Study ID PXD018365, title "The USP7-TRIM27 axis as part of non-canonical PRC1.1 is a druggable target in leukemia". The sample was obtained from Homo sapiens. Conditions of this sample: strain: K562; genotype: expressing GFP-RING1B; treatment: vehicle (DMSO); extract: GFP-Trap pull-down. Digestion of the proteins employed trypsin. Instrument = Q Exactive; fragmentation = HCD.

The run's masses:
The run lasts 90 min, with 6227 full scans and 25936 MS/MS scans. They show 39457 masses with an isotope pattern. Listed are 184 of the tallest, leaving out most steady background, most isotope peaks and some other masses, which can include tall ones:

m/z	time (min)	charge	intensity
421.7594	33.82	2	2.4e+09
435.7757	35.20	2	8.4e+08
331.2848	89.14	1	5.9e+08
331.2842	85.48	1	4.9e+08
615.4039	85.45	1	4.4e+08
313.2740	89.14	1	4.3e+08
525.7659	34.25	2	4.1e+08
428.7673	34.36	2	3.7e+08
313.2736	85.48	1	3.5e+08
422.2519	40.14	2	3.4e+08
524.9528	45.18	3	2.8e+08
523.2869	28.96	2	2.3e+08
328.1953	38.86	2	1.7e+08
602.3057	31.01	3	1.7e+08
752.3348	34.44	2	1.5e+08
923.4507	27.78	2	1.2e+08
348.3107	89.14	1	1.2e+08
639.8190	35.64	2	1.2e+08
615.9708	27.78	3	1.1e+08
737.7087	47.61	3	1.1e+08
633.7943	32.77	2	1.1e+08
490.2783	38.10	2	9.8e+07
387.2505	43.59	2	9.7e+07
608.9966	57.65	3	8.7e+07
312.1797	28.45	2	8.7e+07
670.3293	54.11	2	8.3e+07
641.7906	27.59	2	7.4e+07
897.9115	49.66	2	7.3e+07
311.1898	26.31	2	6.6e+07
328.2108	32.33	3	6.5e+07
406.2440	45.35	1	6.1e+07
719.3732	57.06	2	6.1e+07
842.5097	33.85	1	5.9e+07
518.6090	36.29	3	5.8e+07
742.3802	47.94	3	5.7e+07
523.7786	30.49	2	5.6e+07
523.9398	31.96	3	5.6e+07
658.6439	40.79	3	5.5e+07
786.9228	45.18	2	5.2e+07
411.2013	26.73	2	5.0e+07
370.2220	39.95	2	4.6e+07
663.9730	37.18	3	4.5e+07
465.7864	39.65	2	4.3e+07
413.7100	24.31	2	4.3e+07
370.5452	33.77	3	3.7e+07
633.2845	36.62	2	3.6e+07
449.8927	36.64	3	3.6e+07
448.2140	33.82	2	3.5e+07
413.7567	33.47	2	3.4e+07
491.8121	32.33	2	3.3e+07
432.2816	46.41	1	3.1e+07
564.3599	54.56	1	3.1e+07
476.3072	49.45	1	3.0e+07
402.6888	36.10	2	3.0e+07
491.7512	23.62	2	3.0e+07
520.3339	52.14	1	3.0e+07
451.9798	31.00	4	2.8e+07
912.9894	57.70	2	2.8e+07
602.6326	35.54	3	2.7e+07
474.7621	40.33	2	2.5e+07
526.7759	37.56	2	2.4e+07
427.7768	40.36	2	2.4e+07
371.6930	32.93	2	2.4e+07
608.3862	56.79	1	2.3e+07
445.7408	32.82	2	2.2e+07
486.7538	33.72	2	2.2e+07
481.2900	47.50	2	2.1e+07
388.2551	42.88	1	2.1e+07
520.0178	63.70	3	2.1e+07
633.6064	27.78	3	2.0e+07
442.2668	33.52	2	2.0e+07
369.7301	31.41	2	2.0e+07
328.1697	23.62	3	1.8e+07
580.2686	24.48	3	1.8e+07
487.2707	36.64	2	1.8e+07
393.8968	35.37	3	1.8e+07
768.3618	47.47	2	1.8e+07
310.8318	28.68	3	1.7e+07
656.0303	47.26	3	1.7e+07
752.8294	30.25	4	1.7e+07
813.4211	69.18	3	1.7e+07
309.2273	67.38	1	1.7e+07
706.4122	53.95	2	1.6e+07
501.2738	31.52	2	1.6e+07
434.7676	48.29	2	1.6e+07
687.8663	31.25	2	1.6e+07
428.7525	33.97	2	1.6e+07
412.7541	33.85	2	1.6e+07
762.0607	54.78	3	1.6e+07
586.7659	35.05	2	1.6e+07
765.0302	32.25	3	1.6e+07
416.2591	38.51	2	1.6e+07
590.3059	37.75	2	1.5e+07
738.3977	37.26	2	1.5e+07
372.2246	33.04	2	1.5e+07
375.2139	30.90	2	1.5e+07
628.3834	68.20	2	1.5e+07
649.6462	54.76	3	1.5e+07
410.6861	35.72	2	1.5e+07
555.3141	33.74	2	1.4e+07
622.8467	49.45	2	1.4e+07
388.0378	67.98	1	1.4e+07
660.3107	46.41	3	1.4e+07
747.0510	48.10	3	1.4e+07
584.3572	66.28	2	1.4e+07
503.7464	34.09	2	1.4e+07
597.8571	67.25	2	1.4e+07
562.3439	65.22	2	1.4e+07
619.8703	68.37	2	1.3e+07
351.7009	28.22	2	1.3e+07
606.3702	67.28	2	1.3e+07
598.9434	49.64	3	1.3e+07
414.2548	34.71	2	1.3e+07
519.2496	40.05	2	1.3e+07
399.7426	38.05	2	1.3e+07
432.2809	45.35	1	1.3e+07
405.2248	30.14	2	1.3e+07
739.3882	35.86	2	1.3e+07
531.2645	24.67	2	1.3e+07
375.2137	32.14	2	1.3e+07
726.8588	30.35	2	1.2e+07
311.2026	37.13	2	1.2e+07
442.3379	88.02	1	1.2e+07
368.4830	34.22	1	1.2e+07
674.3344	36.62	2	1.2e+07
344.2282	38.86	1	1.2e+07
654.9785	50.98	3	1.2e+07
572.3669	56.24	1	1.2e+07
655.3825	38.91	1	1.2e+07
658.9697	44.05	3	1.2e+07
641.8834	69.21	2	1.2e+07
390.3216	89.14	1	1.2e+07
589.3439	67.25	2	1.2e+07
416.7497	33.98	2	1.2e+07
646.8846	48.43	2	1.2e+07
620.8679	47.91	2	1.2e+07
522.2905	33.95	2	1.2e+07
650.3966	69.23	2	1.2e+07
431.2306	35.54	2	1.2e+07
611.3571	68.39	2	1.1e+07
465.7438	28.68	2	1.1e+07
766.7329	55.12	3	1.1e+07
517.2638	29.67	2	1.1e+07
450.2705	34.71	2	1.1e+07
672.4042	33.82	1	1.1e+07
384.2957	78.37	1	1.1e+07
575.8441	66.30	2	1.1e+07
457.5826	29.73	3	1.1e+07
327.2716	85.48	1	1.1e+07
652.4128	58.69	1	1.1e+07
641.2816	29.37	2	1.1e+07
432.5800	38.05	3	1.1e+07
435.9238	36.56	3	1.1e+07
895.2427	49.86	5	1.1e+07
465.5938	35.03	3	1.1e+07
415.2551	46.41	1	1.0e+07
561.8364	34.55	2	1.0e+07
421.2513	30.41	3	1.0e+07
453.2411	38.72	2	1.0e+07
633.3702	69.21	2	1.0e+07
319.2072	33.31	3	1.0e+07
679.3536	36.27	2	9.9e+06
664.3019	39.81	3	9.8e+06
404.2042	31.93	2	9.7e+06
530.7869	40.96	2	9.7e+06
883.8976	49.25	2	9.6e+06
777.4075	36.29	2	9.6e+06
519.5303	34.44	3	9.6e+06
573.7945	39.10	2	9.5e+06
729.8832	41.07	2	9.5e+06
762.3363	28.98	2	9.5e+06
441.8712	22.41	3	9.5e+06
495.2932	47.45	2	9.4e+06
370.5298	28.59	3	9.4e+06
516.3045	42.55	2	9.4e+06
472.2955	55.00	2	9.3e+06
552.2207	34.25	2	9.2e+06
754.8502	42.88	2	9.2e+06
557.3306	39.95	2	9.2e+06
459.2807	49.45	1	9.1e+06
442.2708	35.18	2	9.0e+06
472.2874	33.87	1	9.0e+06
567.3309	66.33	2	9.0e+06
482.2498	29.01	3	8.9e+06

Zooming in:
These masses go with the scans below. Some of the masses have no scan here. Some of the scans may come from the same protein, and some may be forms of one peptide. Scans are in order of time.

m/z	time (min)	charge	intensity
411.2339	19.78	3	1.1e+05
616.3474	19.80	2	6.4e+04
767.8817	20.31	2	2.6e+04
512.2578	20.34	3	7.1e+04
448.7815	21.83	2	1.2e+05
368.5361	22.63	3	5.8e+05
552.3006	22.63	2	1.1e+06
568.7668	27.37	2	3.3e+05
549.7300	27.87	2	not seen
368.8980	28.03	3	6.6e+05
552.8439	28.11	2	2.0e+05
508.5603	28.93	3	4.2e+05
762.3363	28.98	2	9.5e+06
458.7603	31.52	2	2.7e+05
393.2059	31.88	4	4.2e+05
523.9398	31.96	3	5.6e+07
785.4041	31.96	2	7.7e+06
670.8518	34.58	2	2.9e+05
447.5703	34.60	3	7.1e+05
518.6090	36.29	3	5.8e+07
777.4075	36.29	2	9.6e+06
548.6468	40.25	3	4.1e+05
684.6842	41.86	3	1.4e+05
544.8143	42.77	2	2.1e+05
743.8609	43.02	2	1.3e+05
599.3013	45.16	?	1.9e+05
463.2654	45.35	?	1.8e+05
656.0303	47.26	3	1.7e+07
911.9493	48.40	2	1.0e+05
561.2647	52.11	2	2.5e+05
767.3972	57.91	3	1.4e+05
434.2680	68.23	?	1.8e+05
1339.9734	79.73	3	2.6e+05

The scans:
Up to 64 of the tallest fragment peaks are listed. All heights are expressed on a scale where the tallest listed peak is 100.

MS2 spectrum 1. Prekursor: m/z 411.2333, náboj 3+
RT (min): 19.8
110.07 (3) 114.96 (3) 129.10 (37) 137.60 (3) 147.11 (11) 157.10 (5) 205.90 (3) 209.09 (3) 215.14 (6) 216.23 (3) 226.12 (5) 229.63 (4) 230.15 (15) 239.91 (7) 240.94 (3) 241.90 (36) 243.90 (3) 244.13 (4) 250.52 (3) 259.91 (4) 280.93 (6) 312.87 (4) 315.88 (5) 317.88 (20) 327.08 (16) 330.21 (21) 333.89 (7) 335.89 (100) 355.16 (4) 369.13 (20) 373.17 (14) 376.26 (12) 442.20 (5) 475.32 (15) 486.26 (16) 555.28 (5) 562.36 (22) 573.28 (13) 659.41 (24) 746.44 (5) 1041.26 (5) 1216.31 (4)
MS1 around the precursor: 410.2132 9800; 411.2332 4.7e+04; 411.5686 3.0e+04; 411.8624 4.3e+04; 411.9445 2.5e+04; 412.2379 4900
Marked peaks: 129.10 (y1-H2O) | 659.41 (y6) | 562.36 (y5) | 330.21 (y6^2) | 486.26 (b4) | 475.32 (y4) | 373.17 (b3) | 573.28 (b5) | 376.26 (y3) | 147.11 (y1) | 555.28 (b5-H2O) | 746.44 (y7) | 226.12 (b2-H2O) | 355.16 (b3-H2O) | 244.13 (b2)
Peptide matches:
1. DKEISPSVTKK: 0.90

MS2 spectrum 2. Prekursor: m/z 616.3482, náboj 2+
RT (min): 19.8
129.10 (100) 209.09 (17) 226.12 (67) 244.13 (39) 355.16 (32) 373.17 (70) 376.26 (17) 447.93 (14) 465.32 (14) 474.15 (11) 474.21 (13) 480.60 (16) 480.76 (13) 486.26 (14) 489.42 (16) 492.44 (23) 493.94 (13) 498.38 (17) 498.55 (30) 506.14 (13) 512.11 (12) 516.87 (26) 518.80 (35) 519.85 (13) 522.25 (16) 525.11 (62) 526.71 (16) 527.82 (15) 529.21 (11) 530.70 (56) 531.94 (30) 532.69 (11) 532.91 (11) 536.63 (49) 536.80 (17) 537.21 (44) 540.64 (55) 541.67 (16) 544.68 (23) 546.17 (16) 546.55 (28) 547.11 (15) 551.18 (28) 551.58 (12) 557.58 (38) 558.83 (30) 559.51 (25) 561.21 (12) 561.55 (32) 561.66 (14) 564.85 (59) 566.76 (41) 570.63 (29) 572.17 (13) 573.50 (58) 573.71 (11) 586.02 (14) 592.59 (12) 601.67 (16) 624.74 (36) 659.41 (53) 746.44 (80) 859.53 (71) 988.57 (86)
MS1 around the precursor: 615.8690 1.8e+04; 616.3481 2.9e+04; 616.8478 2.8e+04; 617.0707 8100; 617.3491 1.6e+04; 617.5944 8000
Same neutral mass as scan 1, in a different charge state and at about the same time. Shared peaks include that scan's b2, b3, b4, y3, y6 and y7.
Marked peaks: 129.10 (y1-H2O) | 988.57 (y9) | 746.44 (y7) | 859.53 (y8) | 373.17 (b3) | 226.12 (b2-H2O) | 659.41 (y6) | 244.13 (b2) | 355.16 (b3-H2O) | 558.83 (y10^2) | 376.26 (y3) | 486.26 (b4)
Peptide matches:
1. DKEISPSVTKK: 0.99

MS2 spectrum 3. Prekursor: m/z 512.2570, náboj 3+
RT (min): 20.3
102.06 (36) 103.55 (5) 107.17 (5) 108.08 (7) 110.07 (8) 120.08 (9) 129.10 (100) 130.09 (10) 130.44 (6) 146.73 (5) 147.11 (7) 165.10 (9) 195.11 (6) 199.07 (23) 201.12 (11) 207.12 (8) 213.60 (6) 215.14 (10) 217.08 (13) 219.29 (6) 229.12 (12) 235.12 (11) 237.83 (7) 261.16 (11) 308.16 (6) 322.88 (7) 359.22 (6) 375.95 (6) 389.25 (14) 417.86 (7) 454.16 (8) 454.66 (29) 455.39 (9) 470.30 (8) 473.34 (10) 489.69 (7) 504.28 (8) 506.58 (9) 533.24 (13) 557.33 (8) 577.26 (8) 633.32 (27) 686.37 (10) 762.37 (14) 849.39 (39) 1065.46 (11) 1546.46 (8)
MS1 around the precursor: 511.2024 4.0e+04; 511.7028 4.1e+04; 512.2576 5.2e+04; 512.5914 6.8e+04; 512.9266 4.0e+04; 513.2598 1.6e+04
Marked peaks: 129.10 (y1-H2O) | 849.39 (y8) | 102.06 (imm. E) | 633.32 (y6) | 762.37 (y7) | 389.25 (y4) | 533.24 (y10^2) | 261.16 (y3) | 1065.46 (y10) | 130.09 (y1-NH3) | 686.37 (b6) | 506.58 (parent-NH3^3) | 504.28 (y5) | 557.33 (b5) | 470.30 (b4) | 147.11 (y1) | 308.16 (y6-H2O^2)
Peptide matches:
1. KVELSESEEDKGGK: 0.99

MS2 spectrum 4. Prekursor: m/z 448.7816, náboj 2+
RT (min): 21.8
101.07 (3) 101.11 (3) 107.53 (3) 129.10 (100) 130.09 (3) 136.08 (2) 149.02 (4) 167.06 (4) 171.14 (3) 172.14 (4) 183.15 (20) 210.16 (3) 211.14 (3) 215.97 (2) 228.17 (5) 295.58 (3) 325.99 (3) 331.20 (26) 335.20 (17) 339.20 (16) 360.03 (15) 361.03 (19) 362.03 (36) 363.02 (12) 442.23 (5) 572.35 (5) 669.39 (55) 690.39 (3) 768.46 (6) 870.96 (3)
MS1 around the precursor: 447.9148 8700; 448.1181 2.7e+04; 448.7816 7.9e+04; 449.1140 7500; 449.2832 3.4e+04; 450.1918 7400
Marked peaks: 129.10 (y1-H2O) | 669.39 (y6) | 331.20 (y3) | 335.20 (y6^2) | 339.20 (int(PLQ)) | 768.46 (y7) | 228.17 (b2) | 442.23 (y4-NH3) | 572.35 (y5) | 211.14 (b2-NH3) | 101.11 (a1) | 210.16 (b2-H2O) | 130.09 (y1-NH3) | 101.07 (imm. Q)
Peptide matches:
1. KVPLQPSK: 0.99

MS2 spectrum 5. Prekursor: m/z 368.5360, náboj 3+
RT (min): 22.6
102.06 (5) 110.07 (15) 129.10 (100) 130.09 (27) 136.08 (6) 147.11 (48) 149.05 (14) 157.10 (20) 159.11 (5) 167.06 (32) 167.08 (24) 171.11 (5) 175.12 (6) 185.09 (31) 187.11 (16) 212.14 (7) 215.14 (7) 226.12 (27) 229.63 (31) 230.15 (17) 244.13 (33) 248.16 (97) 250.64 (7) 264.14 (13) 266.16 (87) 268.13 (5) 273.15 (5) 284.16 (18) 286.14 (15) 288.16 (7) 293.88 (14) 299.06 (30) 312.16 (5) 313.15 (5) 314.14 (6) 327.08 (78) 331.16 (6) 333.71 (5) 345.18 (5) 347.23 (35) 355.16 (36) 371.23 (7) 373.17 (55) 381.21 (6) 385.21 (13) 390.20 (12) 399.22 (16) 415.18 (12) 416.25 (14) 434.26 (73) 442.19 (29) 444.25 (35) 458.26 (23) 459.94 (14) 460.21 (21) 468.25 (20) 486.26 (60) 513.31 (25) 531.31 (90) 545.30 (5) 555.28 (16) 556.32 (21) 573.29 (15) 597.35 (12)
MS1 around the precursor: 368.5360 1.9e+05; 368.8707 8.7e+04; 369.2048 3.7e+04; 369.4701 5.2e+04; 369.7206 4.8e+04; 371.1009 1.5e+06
Compared with scan 1, the neutral mass is about 128.09 Da lighter. Recurring here: scan 1's b2, b3, b4, b5 and y1. Moved by the same mass, divided by the ion's charge: that scan's y3 to 248.16 (y2 here), y4 to 347.23 (y3 here), y5 to 434.26 (y4 here), y6 to 531.31 (y5 here), y6^2 to 266.16 (y5^2 here).
Marked peaks: 129.10 (y1-H2O) | 248.16 (y2) | 531.31 (y5) | 266.16 (y5^2) | 434.26 (y4) | 486.26 (b4) | 373.17 (b3) | 147.11 (y1) | 355.16 (b3-H2O) | 347.23 (y3) | 244.13 (b2) | 185.09 (int(SP)) | 226.12 (b2-H2O) | 130.09 (y1-NH3) | 513.31 (y5-H2O) | 167.08 (int(SP-H2O)) | 458.26 (a4) | 468.25 (b4-H2O) | 157.10 (int(SP-CO)) | 284.16 (int(PSV)) | 230.15 (y2-H2O) | 187.11 (int(SV)) | 555.28 (b5-H2O) | 573.29 (b5) | 416.25 (y4-H2O) | 385.21 (int(ISPS)) | 288.16 (int(SVT)) | 102.06 (imm. E) | 545.30 (a5) | 345.18 (a3) | 159.11 (int(SV-CO))
Peptide matches:
1. DKEISPSVTK: 0.99

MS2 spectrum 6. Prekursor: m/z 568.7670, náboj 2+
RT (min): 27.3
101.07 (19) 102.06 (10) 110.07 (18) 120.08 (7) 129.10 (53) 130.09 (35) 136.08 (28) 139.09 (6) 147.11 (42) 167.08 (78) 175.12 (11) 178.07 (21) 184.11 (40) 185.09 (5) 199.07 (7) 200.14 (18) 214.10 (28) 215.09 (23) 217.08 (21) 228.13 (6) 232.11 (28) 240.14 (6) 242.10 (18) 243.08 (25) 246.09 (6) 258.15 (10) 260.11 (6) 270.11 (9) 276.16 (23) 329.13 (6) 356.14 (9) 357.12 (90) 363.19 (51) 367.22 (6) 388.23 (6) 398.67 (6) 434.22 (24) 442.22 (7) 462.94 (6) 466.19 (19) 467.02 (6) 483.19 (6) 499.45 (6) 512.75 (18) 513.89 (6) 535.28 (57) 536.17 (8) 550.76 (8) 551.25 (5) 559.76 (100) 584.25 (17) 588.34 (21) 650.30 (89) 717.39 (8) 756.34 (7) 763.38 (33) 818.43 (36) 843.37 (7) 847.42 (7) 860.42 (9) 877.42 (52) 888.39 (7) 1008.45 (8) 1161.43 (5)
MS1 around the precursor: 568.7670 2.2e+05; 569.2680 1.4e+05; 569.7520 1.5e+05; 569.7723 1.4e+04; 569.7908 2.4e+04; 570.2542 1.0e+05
Marked peaks: 559.76 (parent-H2O^2) | 357.12 (b3-NH3) | 650.30 (y6) | 535.28 (y5) | 129.10 (y1-H2O) | 877.42 (y8) | 363.19 (y3) | 147.11 (y1) | 130.09 (y1-NH3) | 763.38 (y7) | 232.11 (a2) | 243.08 (b2-NH3) | 434.22 (y4) | 276.16 (y2) | 217.08 (int(DT)) | 101.07 (a1) | 200.14 (int(NL-CO)) | 242.10 (b2-H2O) | 584.25 (b5-H2O) | 258.15 (y2-H2O) | 102.06 (imm. E) | 356.14 (b3-H2O) | 860.42 (y8-NH3) | 1008.45 (y9) | 843.37 (b8-H2O) | 199.07 (int(DT-H2O)) | 756.34 (b7-H2O) | 228.13 (int(NL)) | 260.11 (b2) | 246.09 (int(MN))
Peptide matches:
1. QMNLDTASEK: 0.99

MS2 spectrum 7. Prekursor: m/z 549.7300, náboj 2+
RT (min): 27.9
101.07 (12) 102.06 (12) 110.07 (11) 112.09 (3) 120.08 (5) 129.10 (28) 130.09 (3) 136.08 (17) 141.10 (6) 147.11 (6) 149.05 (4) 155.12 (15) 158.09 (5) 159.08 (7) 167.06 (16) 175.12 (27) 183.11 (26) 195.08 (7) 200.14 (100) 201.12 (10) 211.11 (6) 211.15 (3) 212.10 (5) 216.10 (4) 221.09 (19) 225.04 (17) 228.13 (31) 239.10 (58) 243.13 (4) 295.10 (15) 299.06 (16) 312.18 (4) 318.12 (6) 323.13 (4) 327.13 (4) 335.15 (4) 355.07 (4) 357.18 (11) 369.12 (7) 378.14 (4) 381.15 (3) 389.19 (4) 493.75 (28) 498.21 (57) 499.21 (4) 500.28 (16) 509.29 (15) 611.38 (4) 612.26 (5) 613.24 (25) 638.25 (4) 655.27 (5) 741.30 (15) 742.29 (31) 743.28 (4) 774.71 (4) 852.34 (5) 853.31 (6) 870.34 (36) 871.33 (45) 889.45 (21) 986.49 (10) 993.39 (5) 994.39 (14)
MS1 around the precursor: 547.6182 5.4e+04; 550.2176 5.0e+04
Marked peaks: 498.21 (y3) | 870.34 (y6) | 742.29 (y5) | 175.12 (y1) | 613.24 (y4) | 136.08 (imm. Y) | 102.06 (imm. E) | 101.07 (imm. Q) | 357.18 (b3) | 201.12 (a2) | 853.31 (y6-NH3) | 211.11 (b2-H2O) | 318.12 (y2-NH3) | 158.09 (y1-NH3) | 852.34 (y6-H2O) | 335.15 (y2) | 112.09 (imm. R-NH3)
Peptide matches:
1. DLQEN(deam)YC(cam)R: 0.99

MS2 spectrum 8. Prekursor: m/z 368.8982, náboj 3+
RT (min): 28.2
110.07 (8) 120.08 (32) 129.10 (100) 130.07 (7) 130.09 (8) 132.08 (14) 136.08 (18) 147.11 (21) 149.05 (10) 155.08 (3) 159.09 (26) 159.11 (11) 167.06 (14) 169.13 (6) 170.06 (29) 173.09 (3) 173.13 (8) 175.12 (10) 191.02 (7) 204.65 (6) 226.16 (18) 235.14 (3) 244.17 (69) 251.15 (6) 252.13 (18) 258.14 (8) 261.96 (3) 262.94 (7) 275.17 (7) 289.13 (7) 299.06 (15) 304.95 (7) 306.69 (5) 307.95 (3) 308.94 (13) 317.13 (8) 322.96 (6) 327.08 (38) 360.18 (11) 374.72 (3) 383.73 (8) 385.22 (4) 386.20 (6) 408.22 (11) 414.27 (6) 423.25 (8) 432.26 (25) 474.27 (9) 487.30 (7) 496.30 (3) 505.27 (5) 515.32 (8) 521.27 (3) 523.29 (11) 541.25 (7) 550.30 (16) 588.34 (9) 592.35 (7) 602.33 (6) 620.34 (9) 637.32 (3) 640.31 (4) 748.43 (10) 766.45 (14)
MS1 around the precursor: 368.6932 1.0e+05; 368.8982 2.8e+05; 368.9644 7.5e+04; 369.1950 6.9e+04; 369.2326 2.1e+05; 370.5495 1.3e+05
Marked peaks: 129.10 (y1-H2O) | 244.17 (y2) | 432.26 (y9^2) | 147.11 (y1) | 252.13 (int(PPG)) | 226.16 (y2-H2O) | 766.45 (y8) | 523.29 (int(PGPTAV)) | 748.43 (y8-H2O) | 515.32 (y5) | 383.73 (y8^2) | 423.25 (y9-H2O^2) | 130.09 (y1-NH3) | 487.30 (y10-H2O^2) | 414.27 (y4) | 306.69 (y6^2) | 496.30 (y10^2) | 374.72 (y8-H2O^2) | 521.27 (int(PPGPTA))
Peptide matches:
1. IKPPGPTAVPK: 0.99

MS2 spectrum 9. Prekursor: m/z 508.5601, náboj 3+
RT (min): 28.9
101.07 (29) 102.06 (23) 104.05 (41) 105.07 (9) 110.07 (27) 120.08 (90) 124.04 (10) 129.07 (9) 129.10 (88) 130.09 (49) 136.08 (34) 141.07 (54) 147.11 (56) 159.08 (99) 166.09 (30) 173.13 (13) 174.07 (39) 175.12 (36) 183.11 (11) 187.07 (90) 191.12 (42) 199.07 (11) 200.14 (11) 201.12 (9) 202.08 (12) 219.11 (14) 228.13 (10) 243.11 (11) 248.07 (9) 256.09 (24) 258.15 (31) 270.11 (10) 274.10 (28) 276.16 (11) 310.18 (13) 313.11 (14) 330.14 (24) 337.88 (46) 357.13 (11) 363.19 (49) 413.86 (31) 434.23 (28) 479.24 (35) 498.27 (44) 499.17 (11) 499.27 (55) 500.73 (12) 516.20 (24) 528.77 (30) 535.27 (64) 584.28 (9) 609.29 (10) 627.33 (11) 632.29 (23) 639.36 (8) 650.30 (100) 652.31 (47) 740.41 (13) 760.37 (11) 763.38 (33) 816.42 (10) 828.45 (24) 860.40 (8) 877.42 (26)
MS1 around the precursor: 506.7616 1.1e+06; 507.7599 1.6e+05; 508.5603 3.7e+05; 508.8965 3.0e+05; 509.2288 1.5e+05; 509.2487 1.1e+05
Relative to scan 6, the neutral mass is about 387.14 Da heavier. The peaks in common include that scan's y1, y2, y3, y4, y5, y6, y7 and y8.
Marked peaks: 650.30 (y6) | 159.08 (a2) | 187.07 (b2) | 129.10 (y1-H2O) | 535.27 (y5) | 147.11 (y1) | 130.09 (y1-NH3) | 363.19 (y3) | 104.05 (imm. M) | 763.38 (y7) | 258.15 (y2-H2O) | 101.07 (imm. Q) | 434.23 (y4) | 274.10 (b3) | 877.42 (y8) | 516.20 (b5) | 256.09 (b3-H2O) | 330.14 (int(SNQ)) | 632.29 (y6-H2O) | 102.06 (imm. E) | 202.08 (int(SN)) | 243.11 (int(NQ)) | 276.16 (y2) | 200.14 (int(NL-CO)) | 499.17 (b5-NH3) | 228.13 (int(NL)) | 860.40 (y8-NH3)
Peptide matches:
1. GESNQMNLDTASEK: 0.99

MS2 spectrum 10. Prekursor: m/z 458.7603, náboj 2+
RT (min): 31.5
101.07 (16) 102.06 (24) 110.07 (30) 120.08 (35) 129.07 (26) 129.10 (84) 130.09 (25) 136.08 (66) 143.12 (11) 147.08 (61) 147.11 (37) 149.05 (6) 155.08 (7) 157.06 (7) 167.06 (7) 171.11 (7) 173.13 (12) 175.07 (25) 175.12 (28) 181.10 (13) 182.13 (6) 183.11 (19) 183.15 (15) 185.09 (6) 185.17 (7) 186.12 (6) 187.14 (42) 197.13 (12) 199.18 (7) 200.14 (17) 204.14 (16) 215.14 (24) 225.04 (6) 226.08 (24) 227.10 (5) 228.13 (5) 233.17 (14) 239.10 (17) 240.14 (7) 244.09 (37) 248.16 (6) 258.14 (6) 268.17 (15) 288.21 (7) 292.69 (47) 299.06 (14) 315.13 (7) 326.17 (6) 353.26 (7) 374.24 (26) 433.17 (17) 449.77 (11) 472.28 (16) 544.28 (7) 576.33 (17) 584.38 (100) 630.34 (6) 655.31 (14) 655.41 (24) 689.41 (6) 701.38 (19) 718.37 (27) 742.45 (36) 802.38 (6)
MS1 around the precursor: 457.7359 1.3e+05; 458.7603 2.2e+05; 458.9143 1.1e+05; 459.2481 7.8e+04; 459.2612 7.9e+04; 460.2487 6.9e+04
Marked peaks: 584.38 (y6) | 129.10 (y1-H2O) | 147.08 (a2) | 292.69 (y6^2) | 244.09 (b3-H2O) | 147.11 (y1) | 742.45 (y8) | 374.24 (y4) | 175.07 (b2) | 130.09 (y1-NH3) | 655.41 (y7) | 204.14 (y2) | 268.17 (int(PLG)) | 157.06 (b2-H2O) | 315.13 (b4-H2O) | 186.12 (y2-H2O) | 228.13 (int(GLG))
Peptide matches:
1. SSSAPLGLGK: 0.99

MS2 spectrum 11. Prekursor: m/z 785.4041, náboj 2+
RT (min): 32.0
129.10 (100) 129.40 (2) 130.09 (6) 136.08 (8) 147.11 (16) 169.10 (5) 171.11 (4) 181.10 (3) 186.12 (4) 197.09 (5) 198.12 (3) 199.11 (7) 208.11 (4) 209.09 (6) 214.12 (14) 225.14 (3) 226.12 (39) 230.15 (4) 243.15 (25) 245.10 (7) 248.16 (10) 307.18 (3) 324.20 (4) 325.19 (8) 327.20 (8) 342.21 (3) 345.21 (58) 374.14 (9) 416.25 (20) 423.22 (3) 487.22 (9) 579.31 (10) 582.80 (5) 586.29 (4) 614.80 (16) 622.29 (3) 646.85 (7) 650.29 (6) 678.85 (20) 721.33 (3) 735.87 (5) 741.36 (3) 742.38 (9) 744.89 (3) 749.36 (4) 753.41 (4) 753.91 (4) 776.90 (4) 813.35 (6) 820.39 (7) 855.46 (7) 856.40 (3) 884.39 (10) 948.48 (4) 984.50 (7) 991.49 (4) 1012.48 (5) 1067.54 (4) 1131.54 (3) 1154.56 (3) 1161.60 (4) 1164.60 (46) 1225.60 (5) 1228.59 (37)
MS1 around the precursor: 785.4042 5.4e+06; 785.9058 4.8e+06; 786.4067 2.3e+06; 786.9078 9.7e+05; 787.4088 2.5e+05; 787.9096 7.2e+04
Marked peaks: 129.10 (y1-H2O) | 345.21 (y3) | 1164.60 (y10-CH4SO) | 1228.59 (y10) | 243.15 (int(NK)) | 678.85 (y11^2) | 416.25 (y4) | 614.80 (y10^2) | 147.11 (y1) | 214.12 (b2) | 248.16 (y2) | 579.31 (y5) | 374.14 (int(PM(ox)E)) | 742.38 (y6) | 487.22 (int(PM(ox)EL)) | 325.19 (b3-NH3) | 136.08 (imm. Y) | 327.20 (y3-H2O) | 199.11 (int(PT)) | 646.85 (y11-CH4SO^2) | 855.46 (y7) | 245.10 (int(PM(ox))) | 984.50 (y8) | 650.29 (int(PM(ox)ELY)) | 130.09 (y1-NH3) | 813.35 (int(PM(ox)ELYY)) | 1225.60 (b10) | 197.09 (b2-NH3) | 582.80 (y10-CH4SO^2) | 735.87 (y12^2) | 169.10 (int(AP)) | 991.49 (b8) | 1067.54 (y9-CH4SO) | 753.91 (parent-CH4SO^2 iso1) | 324.20 (b3-H2O) | 753.41 (parent-CH4SO^2) | 1161.60 (b10-CH4SO) | 776.90 (parent-NH3^2) | 171.11 (int(PT-CO)) | 230.15 (y2-H2O) | 186.12 (a2) | 1131.54 (y9) | 342.21 (b3) | 1154.56 (b9) | 181.10 (int(PT-H2O))
Peptide matches:
1. VNKPM(ox)ELYYAPTK: 0.99

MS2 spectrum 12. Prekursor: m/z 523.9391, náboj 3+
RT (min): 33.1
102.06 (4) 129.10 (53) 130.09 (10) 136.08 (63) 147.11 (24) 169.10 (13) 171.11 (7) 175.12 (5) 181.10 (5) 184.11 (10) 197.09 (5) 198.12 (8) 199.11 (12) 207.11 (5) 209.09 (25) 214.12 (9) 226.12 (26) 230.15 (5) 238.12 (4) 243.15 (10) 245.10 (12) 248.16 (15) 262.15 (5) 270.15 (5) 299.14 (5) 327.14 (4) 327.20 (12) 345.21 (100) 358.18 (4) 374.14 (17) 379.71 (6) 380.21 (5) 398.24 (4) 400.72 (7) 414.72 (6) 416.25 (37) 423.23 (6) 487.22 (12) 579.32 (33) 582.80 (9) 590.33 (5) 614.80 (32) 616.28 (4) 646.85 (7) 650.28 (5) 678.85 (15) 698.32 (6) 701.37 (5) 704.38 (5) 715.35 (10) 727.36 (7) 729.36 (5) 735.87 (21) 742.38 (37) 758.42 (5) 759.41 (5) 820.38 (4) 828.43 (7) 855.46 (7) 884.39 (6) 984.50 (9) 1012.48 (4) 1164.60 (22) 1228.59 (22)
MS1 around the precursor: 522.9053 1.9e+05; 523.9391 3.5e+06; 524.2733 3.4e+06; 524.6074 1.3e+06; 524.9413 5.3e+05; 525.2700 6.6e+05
The same neutral mass as scan 11, at another charge. The peaks in common include scan 11's y5, y6, y7, y8, y10, y10^2, y11^2 and y12^2.
Marked peaks: 345.21 (y3) | 136.08 (imm. Y) | 129.10 (y1-H2O) | 742.38 (y6) | 416.25 (y4) | 579.32 (y5) | 614.80 (y10^2) | 147.11 (y1) | 1164.60 (y10-CH4SO) | 1228.59 (y10) | 735.87 (y12^2) | 374.14 (int(PM(ox)E)) | 678.85 (y11^2) | 248.16 (y2) | 169.10 (int(AP)) | 487.22 (int(PM(ox)EL)) | 245.10 (int(PM(ox))) | 199.11 (int(PT)) | 327.20 (y3-H2O) | 130.09 (y1-NH3) | 243.15 (int(NK)) | 715.35 (b6) | 984.50 (y8) | 582.80 (y10-CH4SO^2) | 214.12 (b2) | 855.46 (y7) | 646.85 (y11-CH4SO^2) | 828.43 (b7) | 727.36 (y12-NH3^2) | 171.11 (int(PT-CO)) | 698.32 (b6-NH3) | 414.72 (b7^2) | 197.09 (b2-NH3) | 181.10 (int(PT-H2O)) | 230.15 (y2-H2O) | 650.28 (int(PM(ox)ELY)) | 270.15 (int(APT)) | 299.14 (int(YY-CO)) | 358.18 (b6^2) | 102.06 (imm. E) | 327.14 (int(YY)) | 398.24 (y4-H2O)
Peptide matches:
1. VNKPM(ox)ELYYAPTK: 0.99

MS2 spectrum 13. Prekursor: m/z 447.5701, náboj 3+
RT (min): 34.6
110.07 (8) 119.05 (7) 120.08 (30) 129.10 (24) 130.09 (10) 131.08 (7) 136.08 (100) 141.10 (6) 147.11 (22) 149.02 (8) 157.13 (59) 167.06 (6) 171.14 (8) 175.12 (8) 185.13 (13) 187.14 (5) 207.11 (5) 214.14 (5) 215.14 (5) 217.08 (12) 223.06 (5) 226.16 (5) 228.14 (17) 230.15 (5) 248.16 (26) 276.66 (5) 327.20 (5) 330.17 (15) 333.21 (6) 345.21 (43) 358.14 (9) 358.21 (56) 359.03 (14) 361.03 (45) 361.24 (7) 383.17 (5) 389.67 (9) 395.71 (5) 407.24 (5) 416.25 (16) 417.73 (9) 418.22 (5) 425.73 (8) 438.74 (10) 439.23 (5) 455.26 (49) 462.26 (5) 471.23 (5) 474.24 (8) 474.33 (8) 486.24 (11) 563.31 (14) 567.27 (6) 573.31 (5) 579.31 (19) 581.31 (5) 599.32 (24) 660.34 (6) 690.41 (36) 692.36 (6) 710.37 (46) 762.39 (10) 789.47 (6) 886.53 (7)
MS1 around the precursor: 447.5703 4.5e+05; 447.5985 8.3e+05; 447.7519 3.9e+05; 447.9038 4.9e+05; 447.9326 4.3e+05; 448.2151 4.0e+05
Against scan 11, the neutral mass is about 229.11 Da lighter. The peaks in common include that scan's y1, y2, y3, y4 and y5. Moved by the same mass: scan 11's b8 to 762.39 (b6 here).
Marked peaks: 136.08 (imm. Y) | 345.21 (y3) | 248.16 (y2) | 599.32 (b5) | 129.10 (y1-H2O) | 147.11 (y1) | 579.31 (y5) | 416.25 (y4) | 486.24 (b4) | 762.39 (b6) | 130.09 (y1-NH3) | 358.14 (int(PME)) | 471.23 (int(PMEL)) | 226.16 (b2) | 230.15 (y2-H2O) | 327.20 (y3-H2O) | 581.31 (b5-H2O)
Peptide matches:
1. KPMELYYAPTK: 0.99

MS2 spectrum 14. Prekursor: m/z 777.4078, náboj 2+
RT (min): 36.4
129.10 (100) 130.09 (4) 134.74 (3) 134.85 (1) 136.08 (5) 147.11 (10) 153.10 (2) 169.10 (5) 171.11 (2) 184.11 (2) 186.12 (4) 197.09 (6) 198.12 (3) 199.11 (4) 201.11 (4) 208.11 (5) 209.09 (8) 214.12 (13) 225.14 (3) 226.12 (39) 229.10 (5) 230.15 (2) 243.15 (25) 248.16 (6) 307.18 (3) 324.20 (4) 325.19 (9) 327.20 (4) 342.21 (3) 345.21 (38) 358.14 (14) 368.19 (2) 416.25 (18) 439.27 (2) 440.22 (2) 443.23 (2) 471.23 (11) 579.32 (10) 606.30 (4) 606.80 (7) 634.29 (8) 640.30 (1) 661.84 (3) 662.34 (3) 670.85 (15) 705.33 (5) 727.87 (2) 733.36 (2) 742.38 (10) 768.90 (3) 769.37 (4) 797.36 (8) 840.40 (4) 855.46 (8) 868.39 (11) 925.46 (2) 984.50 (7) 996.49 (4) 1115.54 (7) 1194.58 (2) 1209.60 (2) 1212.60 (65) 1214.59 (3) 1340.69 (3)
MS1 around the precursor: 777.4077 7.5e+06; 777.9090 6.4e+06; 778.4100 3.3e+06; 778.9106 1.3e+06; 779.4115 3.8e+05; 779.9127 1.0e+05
Against scan 11, this peptide measures about 15.99 Da lighter. The peaks in common include that scan's y1, y2, y3, y4, y5, y6, y7 and y8. Moved by the same mass, divided by the ion's charge: scan 11's b10 to 1209.60, y9 to 1115.54, y10 to 1212.60, y10^2 to 606.80, y11^2 to 670.85.
Marked peaks: 129.10 (y1-H2O) | 1212.60 (y10) | 345.21 (y3) | 243.15 (int(NK)) | 416.25 (y4) | 670.85 (y11^2) | 358.14 (int(PME)) | 214.12 (b2) | 471.23 (int(PMEL)) | 147.11 (y1) | 579.32 (y5) | 742.38 (y6) | 325.19 (b3-NH3) | 634.29 (int(PMELY)) | 855.46 (y7) | 797.36 (int(PMELYY)) | 1115.54 (y9) | 606.80 (y10^2) | 984.50 (y8) | 248.16 (y2) | 197.09 (b2-NH3) | 229.10 (int(PM)) | 169.10 (int(AP)) | 136.08 (imm. Y) | 327.20 (y3-H2O) | 199.11 (int(PT)) | 201.11 (int(PM-CO)) | 130.09 (y1-NH3) | 186.12 (a2) | 324.20 (b3-H2O) | 662.34 (y11-NH3^2) | 1340.69 (y11) | 342.21 (b3) | 768.90 (parent-NH3^2) | 661.84 (y11-H2O^2) | 1209.60 (b10) | 171.11 (int(PT-CO)) | 1194.58 (y10-H2O) | 727.87 (y12^2) | 230.15 (y2-H2O) | 439.27 (b4) | 440.22 (int(LYY))
Peptide matches:
1. VNKPMELYYAPTK: 0.99

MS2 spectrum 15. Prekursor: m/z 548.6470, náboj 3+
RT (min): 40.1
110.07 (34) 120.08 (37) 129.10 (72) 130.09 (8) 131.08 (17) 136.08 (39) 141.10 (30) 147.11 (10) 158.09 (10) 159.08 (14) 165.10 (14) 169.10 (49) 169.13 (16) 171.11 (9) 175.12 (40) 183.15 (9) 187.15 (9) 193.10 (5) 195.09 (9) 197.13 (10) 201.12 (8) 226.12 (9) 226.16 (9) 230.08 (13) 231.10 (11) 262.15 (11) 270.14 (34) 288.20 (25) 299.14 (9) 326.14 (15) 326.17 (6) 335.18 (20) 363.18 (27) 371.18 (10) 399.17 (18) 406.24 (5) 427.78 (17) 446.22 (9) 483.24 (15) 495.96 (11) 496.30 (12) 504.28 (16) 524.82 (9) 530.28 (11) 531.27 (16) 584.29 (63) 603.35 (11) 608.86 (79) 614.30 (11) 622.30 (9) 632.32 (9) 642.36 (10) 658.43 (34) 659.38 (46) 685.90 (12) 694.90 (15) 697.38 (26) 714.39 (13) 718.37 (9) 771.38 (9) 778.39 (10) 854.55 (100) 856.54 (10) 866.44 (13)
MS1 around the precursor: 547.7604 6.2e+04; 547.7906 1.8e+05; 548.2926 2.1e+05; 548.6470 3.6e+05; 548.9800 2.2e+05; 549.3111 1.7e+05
Marked peaks: 854.55 (y8) | 608.86 (y12^2) | 659.38 (y13^2) | 175.12 (y1) | 658.43 (y6) | 110.07 (imm. H) | 270.14 (int(PAT)) | 363.18 (int(PAGH)) | 288.20 (y2) | 131.08 (a2) | 427.78 (y8^2) | 694.90 (y14^2) | 159.08 (b2) | 685.90 (y14-H2O^2) | 496.30 (y9^2) | 495.96 (y15^3) | 158.09 (y1-NH3) | 226.12 (int(PAG)) | 524.82 (y10^2)
Peptide matches:
1. ASPATPAGHPVSGLLLR: 0.99

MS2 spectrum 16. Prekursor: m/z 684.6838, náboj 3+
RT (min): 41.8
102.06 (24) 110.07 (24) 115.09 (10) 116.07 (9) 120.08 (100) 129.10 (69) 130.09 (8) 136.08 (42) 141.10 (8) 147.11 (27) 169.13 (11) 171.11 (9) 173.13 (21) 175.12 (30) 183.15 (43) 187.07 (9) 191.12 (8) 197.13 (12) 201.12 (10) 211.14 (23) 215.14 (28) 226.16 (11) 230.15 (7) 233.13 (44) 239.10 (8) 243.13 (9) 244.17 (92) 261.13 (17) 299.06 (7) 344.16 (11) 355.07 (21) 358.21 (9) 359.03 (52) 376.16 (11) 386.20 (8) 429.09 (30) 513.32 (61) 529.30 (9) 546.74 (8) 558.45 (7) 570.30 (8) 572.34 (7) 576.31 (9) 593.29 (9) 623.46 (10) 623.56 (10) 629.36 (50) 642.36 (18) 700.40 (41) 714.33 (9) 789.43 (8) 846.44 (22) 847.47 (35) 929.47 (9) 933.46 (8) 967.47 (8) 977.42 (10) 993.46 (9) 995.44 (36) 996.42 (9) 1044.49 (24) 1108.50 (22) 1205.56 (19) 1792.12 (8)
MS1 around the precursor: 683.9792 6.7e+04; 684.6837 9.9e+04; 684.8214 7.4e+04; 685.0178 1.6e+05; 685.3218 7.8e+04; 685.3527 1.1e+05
Marked peaks: 120.08 (imm. F) | 244.17 (y2) | 129.10 (y1-H2O) | 629.36 (y7) | 136.08 (imm. Y) | 700.40 (y8) | 995.44 (b9) | 847.47 (y9) | 147.11 (y1) | 102.06 (imm. E) | 226.16 (y2-H2O) | 977.42 (b9-H2O) | 358.21 (int(PLF)) | 529.30 (y11^2) | 593.29 (b5) | 130.09 (y1-NH3) | 546.74 (b10^2) | 572.34 (y6) | 230.15 (b2)
Peptide matches:
1. TKEYASEGEPLFAGGSAIPK: 0.99

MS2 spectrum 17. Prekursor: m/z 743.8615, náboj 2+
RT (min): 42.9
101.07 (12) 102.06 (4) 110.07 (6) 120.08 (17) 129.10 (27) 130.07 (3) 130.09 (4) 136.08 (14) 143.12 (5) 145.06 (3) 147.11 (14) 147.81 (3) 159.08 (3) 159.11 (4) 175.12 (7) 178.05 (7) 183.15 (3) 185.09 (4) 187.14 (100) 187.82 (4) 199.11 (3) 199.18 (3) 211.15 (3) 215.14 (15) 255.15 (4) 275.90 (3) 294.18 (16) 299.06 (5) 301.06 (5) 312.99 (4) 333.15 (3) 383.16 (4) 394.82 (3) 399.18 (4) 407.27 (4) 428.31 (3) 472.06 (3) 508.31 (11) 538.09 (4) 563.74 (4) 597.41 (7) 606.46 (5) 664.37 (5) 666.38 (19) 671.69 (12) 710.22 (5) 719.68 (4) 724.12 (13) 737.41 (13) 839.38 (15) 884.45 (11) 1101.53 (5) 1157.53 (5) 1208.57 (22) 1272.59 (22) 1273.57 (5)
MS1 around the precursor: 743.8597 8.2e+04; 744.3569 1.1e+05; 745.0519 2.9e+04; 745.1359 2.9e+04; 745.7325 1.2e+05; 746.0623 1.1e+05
Marked peaks: 187.14 (a2) | 129.10 (y1-H2O) | 1272.59 (y12) | 666.38 (y6) | 120.08 (imm. F) | 294.18 (y2) | 215.14 (b2) | 147.11 (y1) | 737.41 (y7) | 508.31 (y4) | 884.45 (y8) | 1157.53 (y11) | 130.09 (y1-NH3) | 407.27 (y3) | 102.06 (imm. E) | 159.08 (int(AS)) | 145.06 (int(GS))
Peptide matches:
1. TLN(deam)GSEM(ox)ASATLFK: 0.90

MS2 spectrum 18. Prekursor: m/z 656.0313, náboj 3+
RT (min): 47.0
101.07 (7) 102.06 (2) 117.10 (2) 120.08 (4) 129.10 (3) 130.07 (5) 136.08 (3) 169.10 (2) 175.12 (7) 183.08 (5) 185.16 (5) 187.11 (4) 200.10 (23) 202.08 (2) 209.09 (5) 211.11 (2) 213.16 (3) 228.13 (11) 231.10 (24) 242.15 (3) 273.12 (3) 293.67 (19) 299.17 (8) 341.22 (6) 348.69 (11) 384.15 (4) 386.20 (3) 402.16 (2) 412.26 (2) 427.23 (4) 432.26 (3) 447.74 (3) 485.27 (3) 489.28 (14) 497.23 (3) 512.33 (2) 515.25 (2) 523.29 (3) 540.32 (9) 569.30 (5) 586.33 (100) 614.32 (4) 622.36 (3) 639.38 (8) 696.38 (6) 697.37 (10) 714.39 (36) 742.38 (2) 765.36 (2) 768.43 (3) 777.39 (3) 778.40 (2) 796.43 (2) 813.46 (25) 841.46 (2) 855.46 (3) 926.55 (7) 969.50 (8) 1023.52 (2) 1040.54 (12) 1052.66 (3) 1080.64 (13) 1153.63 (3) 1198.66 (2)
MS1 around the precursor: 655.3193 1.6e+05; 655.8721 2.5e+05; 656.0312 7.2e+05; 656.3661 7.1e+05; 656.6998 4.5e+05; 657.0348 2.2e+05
Marked peaks: -
Peptide matches: unidentified

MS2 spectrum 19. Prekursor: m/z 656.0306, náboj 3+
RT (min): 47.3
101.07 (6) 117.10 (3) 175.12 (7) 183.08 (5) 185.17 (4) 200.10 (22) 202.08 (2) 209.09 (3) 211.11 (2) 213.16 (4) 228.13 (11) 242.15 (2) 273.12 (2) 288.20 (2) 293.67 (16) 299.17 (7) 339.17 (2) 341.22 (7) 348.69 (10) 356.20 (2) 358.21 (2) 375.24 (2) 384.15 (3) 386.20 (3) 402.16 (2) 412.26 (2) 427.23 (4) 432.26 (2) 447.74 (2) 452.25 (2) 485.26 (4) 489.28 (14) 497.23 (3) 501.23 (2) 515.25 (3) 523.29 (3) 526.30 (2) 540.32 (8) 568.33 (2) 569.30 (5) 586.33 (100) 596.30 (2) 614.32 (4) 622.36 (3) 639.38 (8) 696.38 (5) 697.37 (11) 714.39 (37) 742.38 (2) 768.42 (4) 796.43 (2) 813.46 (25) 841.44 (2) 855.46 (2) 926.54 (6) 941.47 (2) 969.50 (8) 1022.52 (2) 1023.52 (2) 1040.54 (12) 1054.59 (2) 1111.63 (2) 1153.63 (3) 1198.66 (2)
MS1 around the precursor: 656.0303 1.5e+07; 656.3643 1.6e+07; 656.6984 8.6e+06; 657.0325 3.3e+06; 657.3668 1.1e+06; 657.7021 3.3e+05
Marked peaks: 813.46 (y7) | 228.13 (b2) | 175.12 (y1) | 101.07 (a1) | 1153.63 (b12) | 796.43 (b16^2) | 841.44 (b8) | 526.30 (y10-NH3^2) | 211.11 (b2-NH3) | 358.21 (y3-NH3) | 288.20 (y2) | 375.24 (y3) | 452.25 (b4-NH3) | 356.20 (b3) | 339.17 (b3-NH3)
Peptide matches:
1. QVQLVQ(deam)SGGGVVQPGRSLR: 0.45
2. QVQLVQSGGGVVQPGRSLR with an M+1 precursor: 0.10
3. QVQ(deam)LVQSGGGVVQPGRSLR: 0.05

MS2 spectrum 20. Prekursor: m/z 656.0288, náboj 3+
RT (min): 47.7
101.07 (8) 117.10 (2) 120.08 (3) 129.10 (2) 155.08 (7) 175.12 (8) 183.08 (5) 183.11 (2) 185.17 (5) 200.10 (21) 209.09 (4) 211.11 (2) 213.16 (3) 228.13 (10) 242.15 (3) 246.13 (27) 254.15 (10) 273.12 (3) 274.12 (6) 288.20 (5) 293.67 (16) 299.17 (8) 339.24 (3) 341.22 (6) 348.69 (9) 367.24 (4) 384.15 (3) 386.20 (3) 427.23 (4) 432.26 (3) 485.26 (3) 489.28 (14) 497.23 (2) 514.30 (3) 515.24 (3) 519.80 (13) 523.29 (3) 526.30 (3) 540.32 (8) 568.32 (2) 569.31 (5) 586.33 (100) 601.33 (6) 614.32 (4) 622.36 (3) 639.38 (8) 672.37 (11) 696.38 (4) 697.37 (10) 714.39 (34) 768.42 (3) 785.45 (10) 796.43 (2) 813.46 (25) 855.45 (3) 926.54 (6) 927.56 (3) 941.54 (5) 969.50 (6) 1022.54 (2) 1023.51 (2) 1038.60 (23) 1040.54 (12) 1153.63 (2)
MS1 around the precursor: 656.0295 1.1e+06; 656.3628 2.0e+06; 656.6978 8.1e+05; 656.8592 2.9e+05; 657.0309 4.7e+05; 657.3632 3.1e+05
Marked peaks: 672.37 (y6) | 785.45 (y7) | 175.12 (y1) | 696.38 (b12^2) | 768.42 (y7-NH3) | 120.08 (imm. F)
Peptide matches:
1. NRHFGLKDVNIPTLEGR: 0.20
2. QVQ(deam)LVQSGGGVVQPGRSLR: 0.05
The fragments do not clearly separate these candidates.

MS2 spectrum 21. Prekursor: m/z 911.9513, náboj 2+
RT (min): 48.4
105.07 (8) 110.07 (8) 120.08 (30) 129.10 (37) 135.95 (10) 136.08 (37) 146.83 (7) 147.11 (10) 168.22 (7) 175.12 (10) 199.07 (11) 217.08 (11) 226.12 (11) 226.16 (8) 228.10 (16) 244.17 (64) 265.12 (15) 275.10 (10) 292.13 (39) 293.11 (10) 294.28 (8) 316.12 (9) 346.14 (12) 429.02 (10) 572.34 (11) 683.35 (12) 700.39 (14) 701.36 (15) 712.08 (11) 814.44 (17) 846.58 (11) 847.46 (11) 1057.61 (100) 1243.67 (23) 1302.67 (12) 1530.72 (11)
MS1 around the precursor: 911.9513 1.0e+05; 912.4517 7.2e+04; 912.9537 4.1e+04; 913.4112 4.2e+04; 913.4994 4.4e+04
Compared with scan 16, the neutral mass is about 229.14 Da lighter. Shared peaks include scan 16's y1, y2, y6, y8 and y9.
Marked peaks: 1057.61 (y11) | 244.17 (y2) | 136.08 (imm. Y) | 129.10 (y1-H2O) | 120.08 (imm. F) | 1243.67 (y13) | 265.12 (a2) | 700.39 (y8) | 346.14 (b3-H2O) | 572.34 (y6) | 847.46 (y9) | 217.08 (int(SE)) | 199.07 (int(SE-H2O)) | 147.11 (y1) | 275.10 (b2-H2O) | 293.11 (b2) | 316.12 (int(EGE)) | 226.16 (y2-H2O)
Peptide matches:
1. EYASEGEPLFAGGSAIPK: 0.90

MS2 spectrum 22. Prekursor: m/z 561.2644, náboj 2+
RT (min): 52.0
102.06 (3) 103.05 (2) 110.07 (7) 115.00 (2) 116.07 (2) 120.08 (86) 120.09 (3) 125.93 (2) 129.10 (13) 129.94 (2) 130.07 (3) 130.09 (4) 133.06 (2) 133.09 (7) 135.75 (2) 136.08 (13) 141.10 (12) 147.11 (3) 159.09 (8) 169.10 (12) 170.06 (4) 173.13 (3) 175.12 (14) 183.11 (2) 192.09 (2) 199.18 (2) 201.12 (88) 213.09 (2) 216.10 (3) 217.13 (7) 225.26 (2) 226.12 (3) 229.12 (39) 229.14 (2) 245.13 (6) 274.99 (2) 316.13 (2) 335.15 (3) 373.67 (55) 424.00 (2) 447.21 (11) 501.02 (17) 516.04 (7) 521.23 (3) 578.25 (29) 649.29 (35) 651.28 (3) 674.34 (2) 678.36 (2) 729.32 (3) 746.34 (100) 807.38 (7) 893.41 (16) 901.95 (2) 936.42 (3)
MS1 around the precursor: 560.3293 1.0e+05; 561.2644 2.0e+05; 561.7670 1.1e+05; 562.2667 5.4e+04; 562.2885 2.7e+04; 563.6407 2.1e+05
Marked peaks: 746.34 (y6) | 201.12 (a2) | 120.08 (imm. F) | 373.67 (y6^2) | 229.12 (b2) | 649.29 (y5) | 578.25 (y4) | 893.41 (y7) | 175.12 (y1) | 141.10 (int(PA-CO)) | 169.10 (int(PA)) | 447.21 (y7^2) | 159.09 (imm. W) | 217.13 (int(FP-CO)) | 245.13 (int(FP)) | 729.32 (y6-NH3) | 521.23 (y3) | 226.12 (int(PAG)) | 335.15 (y2)
Peptide matches:
1. DIFPAGWC(cam)R: 0.99

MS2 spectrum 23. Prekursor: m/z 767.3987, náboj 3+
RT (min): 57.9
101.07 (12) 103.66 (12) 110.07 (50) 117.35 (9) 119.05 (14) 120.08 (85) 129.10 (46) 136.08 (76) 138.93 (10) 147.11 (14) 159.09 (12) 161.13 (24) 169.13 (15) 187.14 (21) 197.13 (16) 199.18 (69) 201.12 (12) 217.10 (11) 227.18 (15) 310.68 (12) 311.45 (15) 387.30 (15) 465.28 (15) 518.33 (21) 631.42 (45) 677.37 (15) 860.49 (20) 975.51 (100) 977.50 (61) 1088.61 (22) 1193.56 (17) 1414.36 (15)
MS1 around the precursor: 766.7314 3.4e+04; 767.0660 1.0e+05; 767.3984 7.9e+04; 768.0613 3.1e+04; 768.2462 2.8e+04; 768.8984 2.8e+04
Marked peaks: -
Peptide matches: not identified

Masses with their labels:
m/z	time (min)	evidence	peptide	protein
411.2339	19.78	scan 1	DKEISPSVTKK	RYBP
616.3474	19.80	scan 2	DKEISPSVTKK	RYBP
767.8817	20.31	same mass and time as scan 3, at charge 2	KVELSESEEDKGGK	SRRM1
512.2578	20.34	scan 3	KVELSESEEDKGGK	SRRM1
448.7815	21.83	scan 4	KVPLQPSK	FBRSL1
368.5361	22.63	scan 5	DKEISPSVTK	RYBP
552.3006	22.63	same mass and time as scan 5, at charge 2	DKEISPSVTK	RYBP
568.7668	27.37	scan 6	QMNLDTASEK	RNF2
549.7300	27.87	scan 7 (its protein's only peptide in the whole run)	DLQEN(deam)YC(cam)R	HGF (rests on one peptide)
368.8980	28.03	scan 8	IKPPGPTAVPK	SCML2
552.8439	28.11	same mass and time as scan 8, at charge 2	IKPPGPTAVPK	SCML2
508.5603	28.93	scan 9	GESNQMNLDTASEK	RNF2
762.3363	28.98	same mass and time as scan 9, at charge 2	GESNQMNLDTASEK	RNF2
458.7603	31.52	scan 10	SSSAPLGLGK	FBRSL1
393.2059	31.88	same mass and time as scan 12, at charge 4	VNKPM(ox)ELYYAPTK	RNF2
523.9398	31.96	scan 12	VNKPM(ox)ELYYAPTK	RNF2
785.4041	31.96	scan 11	VNKPM(ox)ELYYAPTK	RNF2
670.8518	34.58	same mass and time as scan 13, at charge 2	KPMELYYAPTK	RNF2
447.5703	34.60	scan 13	KPMELYYAPTK	RNF2
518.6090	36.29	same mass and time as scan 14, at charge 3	VNKPMELYYAPTK	RNF2
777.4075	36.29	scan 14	VNKPMELYYAPTK	RNF2
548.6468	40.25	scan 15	ASPATPAGHPVSGLLLR	FBRSL1
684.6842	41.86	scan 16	TKEYASEGEPLFAGGSAIPK	SCML2
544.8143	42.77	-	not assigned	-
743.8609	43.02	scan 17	TLN(deam)GSEM(ox)ASATLFK	SCML2
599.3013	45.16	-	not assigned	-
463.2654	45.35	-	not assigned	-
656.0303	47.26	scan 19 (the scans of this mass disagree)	QVQLVQ(deam)SGGGVVQPGRSLR (only a guess)	Immunoglobulin gamma-1 heavy chain (P0DOX5), if the peptide is right
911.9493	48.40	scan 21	EYASEGEPLFAGGSAIPK	SCML2
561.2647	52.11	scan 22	DIFPAGWC(cam)R	SCML2
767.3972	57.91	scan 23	not assigned	-
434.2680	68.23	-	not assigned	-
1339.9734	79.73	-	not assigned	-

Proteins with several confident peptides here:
- Scans 1, 2 and 5: 2 peptides of RING1 and YY1-binding protein (RYBP, Q8N488). These scans cover residues 95-105 of its 228 residues.
- Scans 4, 10 and 15: 3 peptides of Fibrosin-1-like protein (FBRSL1, Q9HCM7). These scans cover residues 155-162, 338-347 and 789-805 of its 1045 residues.
- Scans 6, 9, 11, 12, 13 and 14: 4 peptides of E3 ubiquitin-protein ligase RING2 (RNF2, Q99496). These scans cover residues 276-289 and 321-333 of its 336 residues.
- Scans 8, 16, 17, 21 and 22: 5 peptides of Sex comb on midleg-like protein 2 (SCML2, Q9UQR0). These scans cover residues 148-161, 223-231, 286-296 and 517-536 of its 700 residues.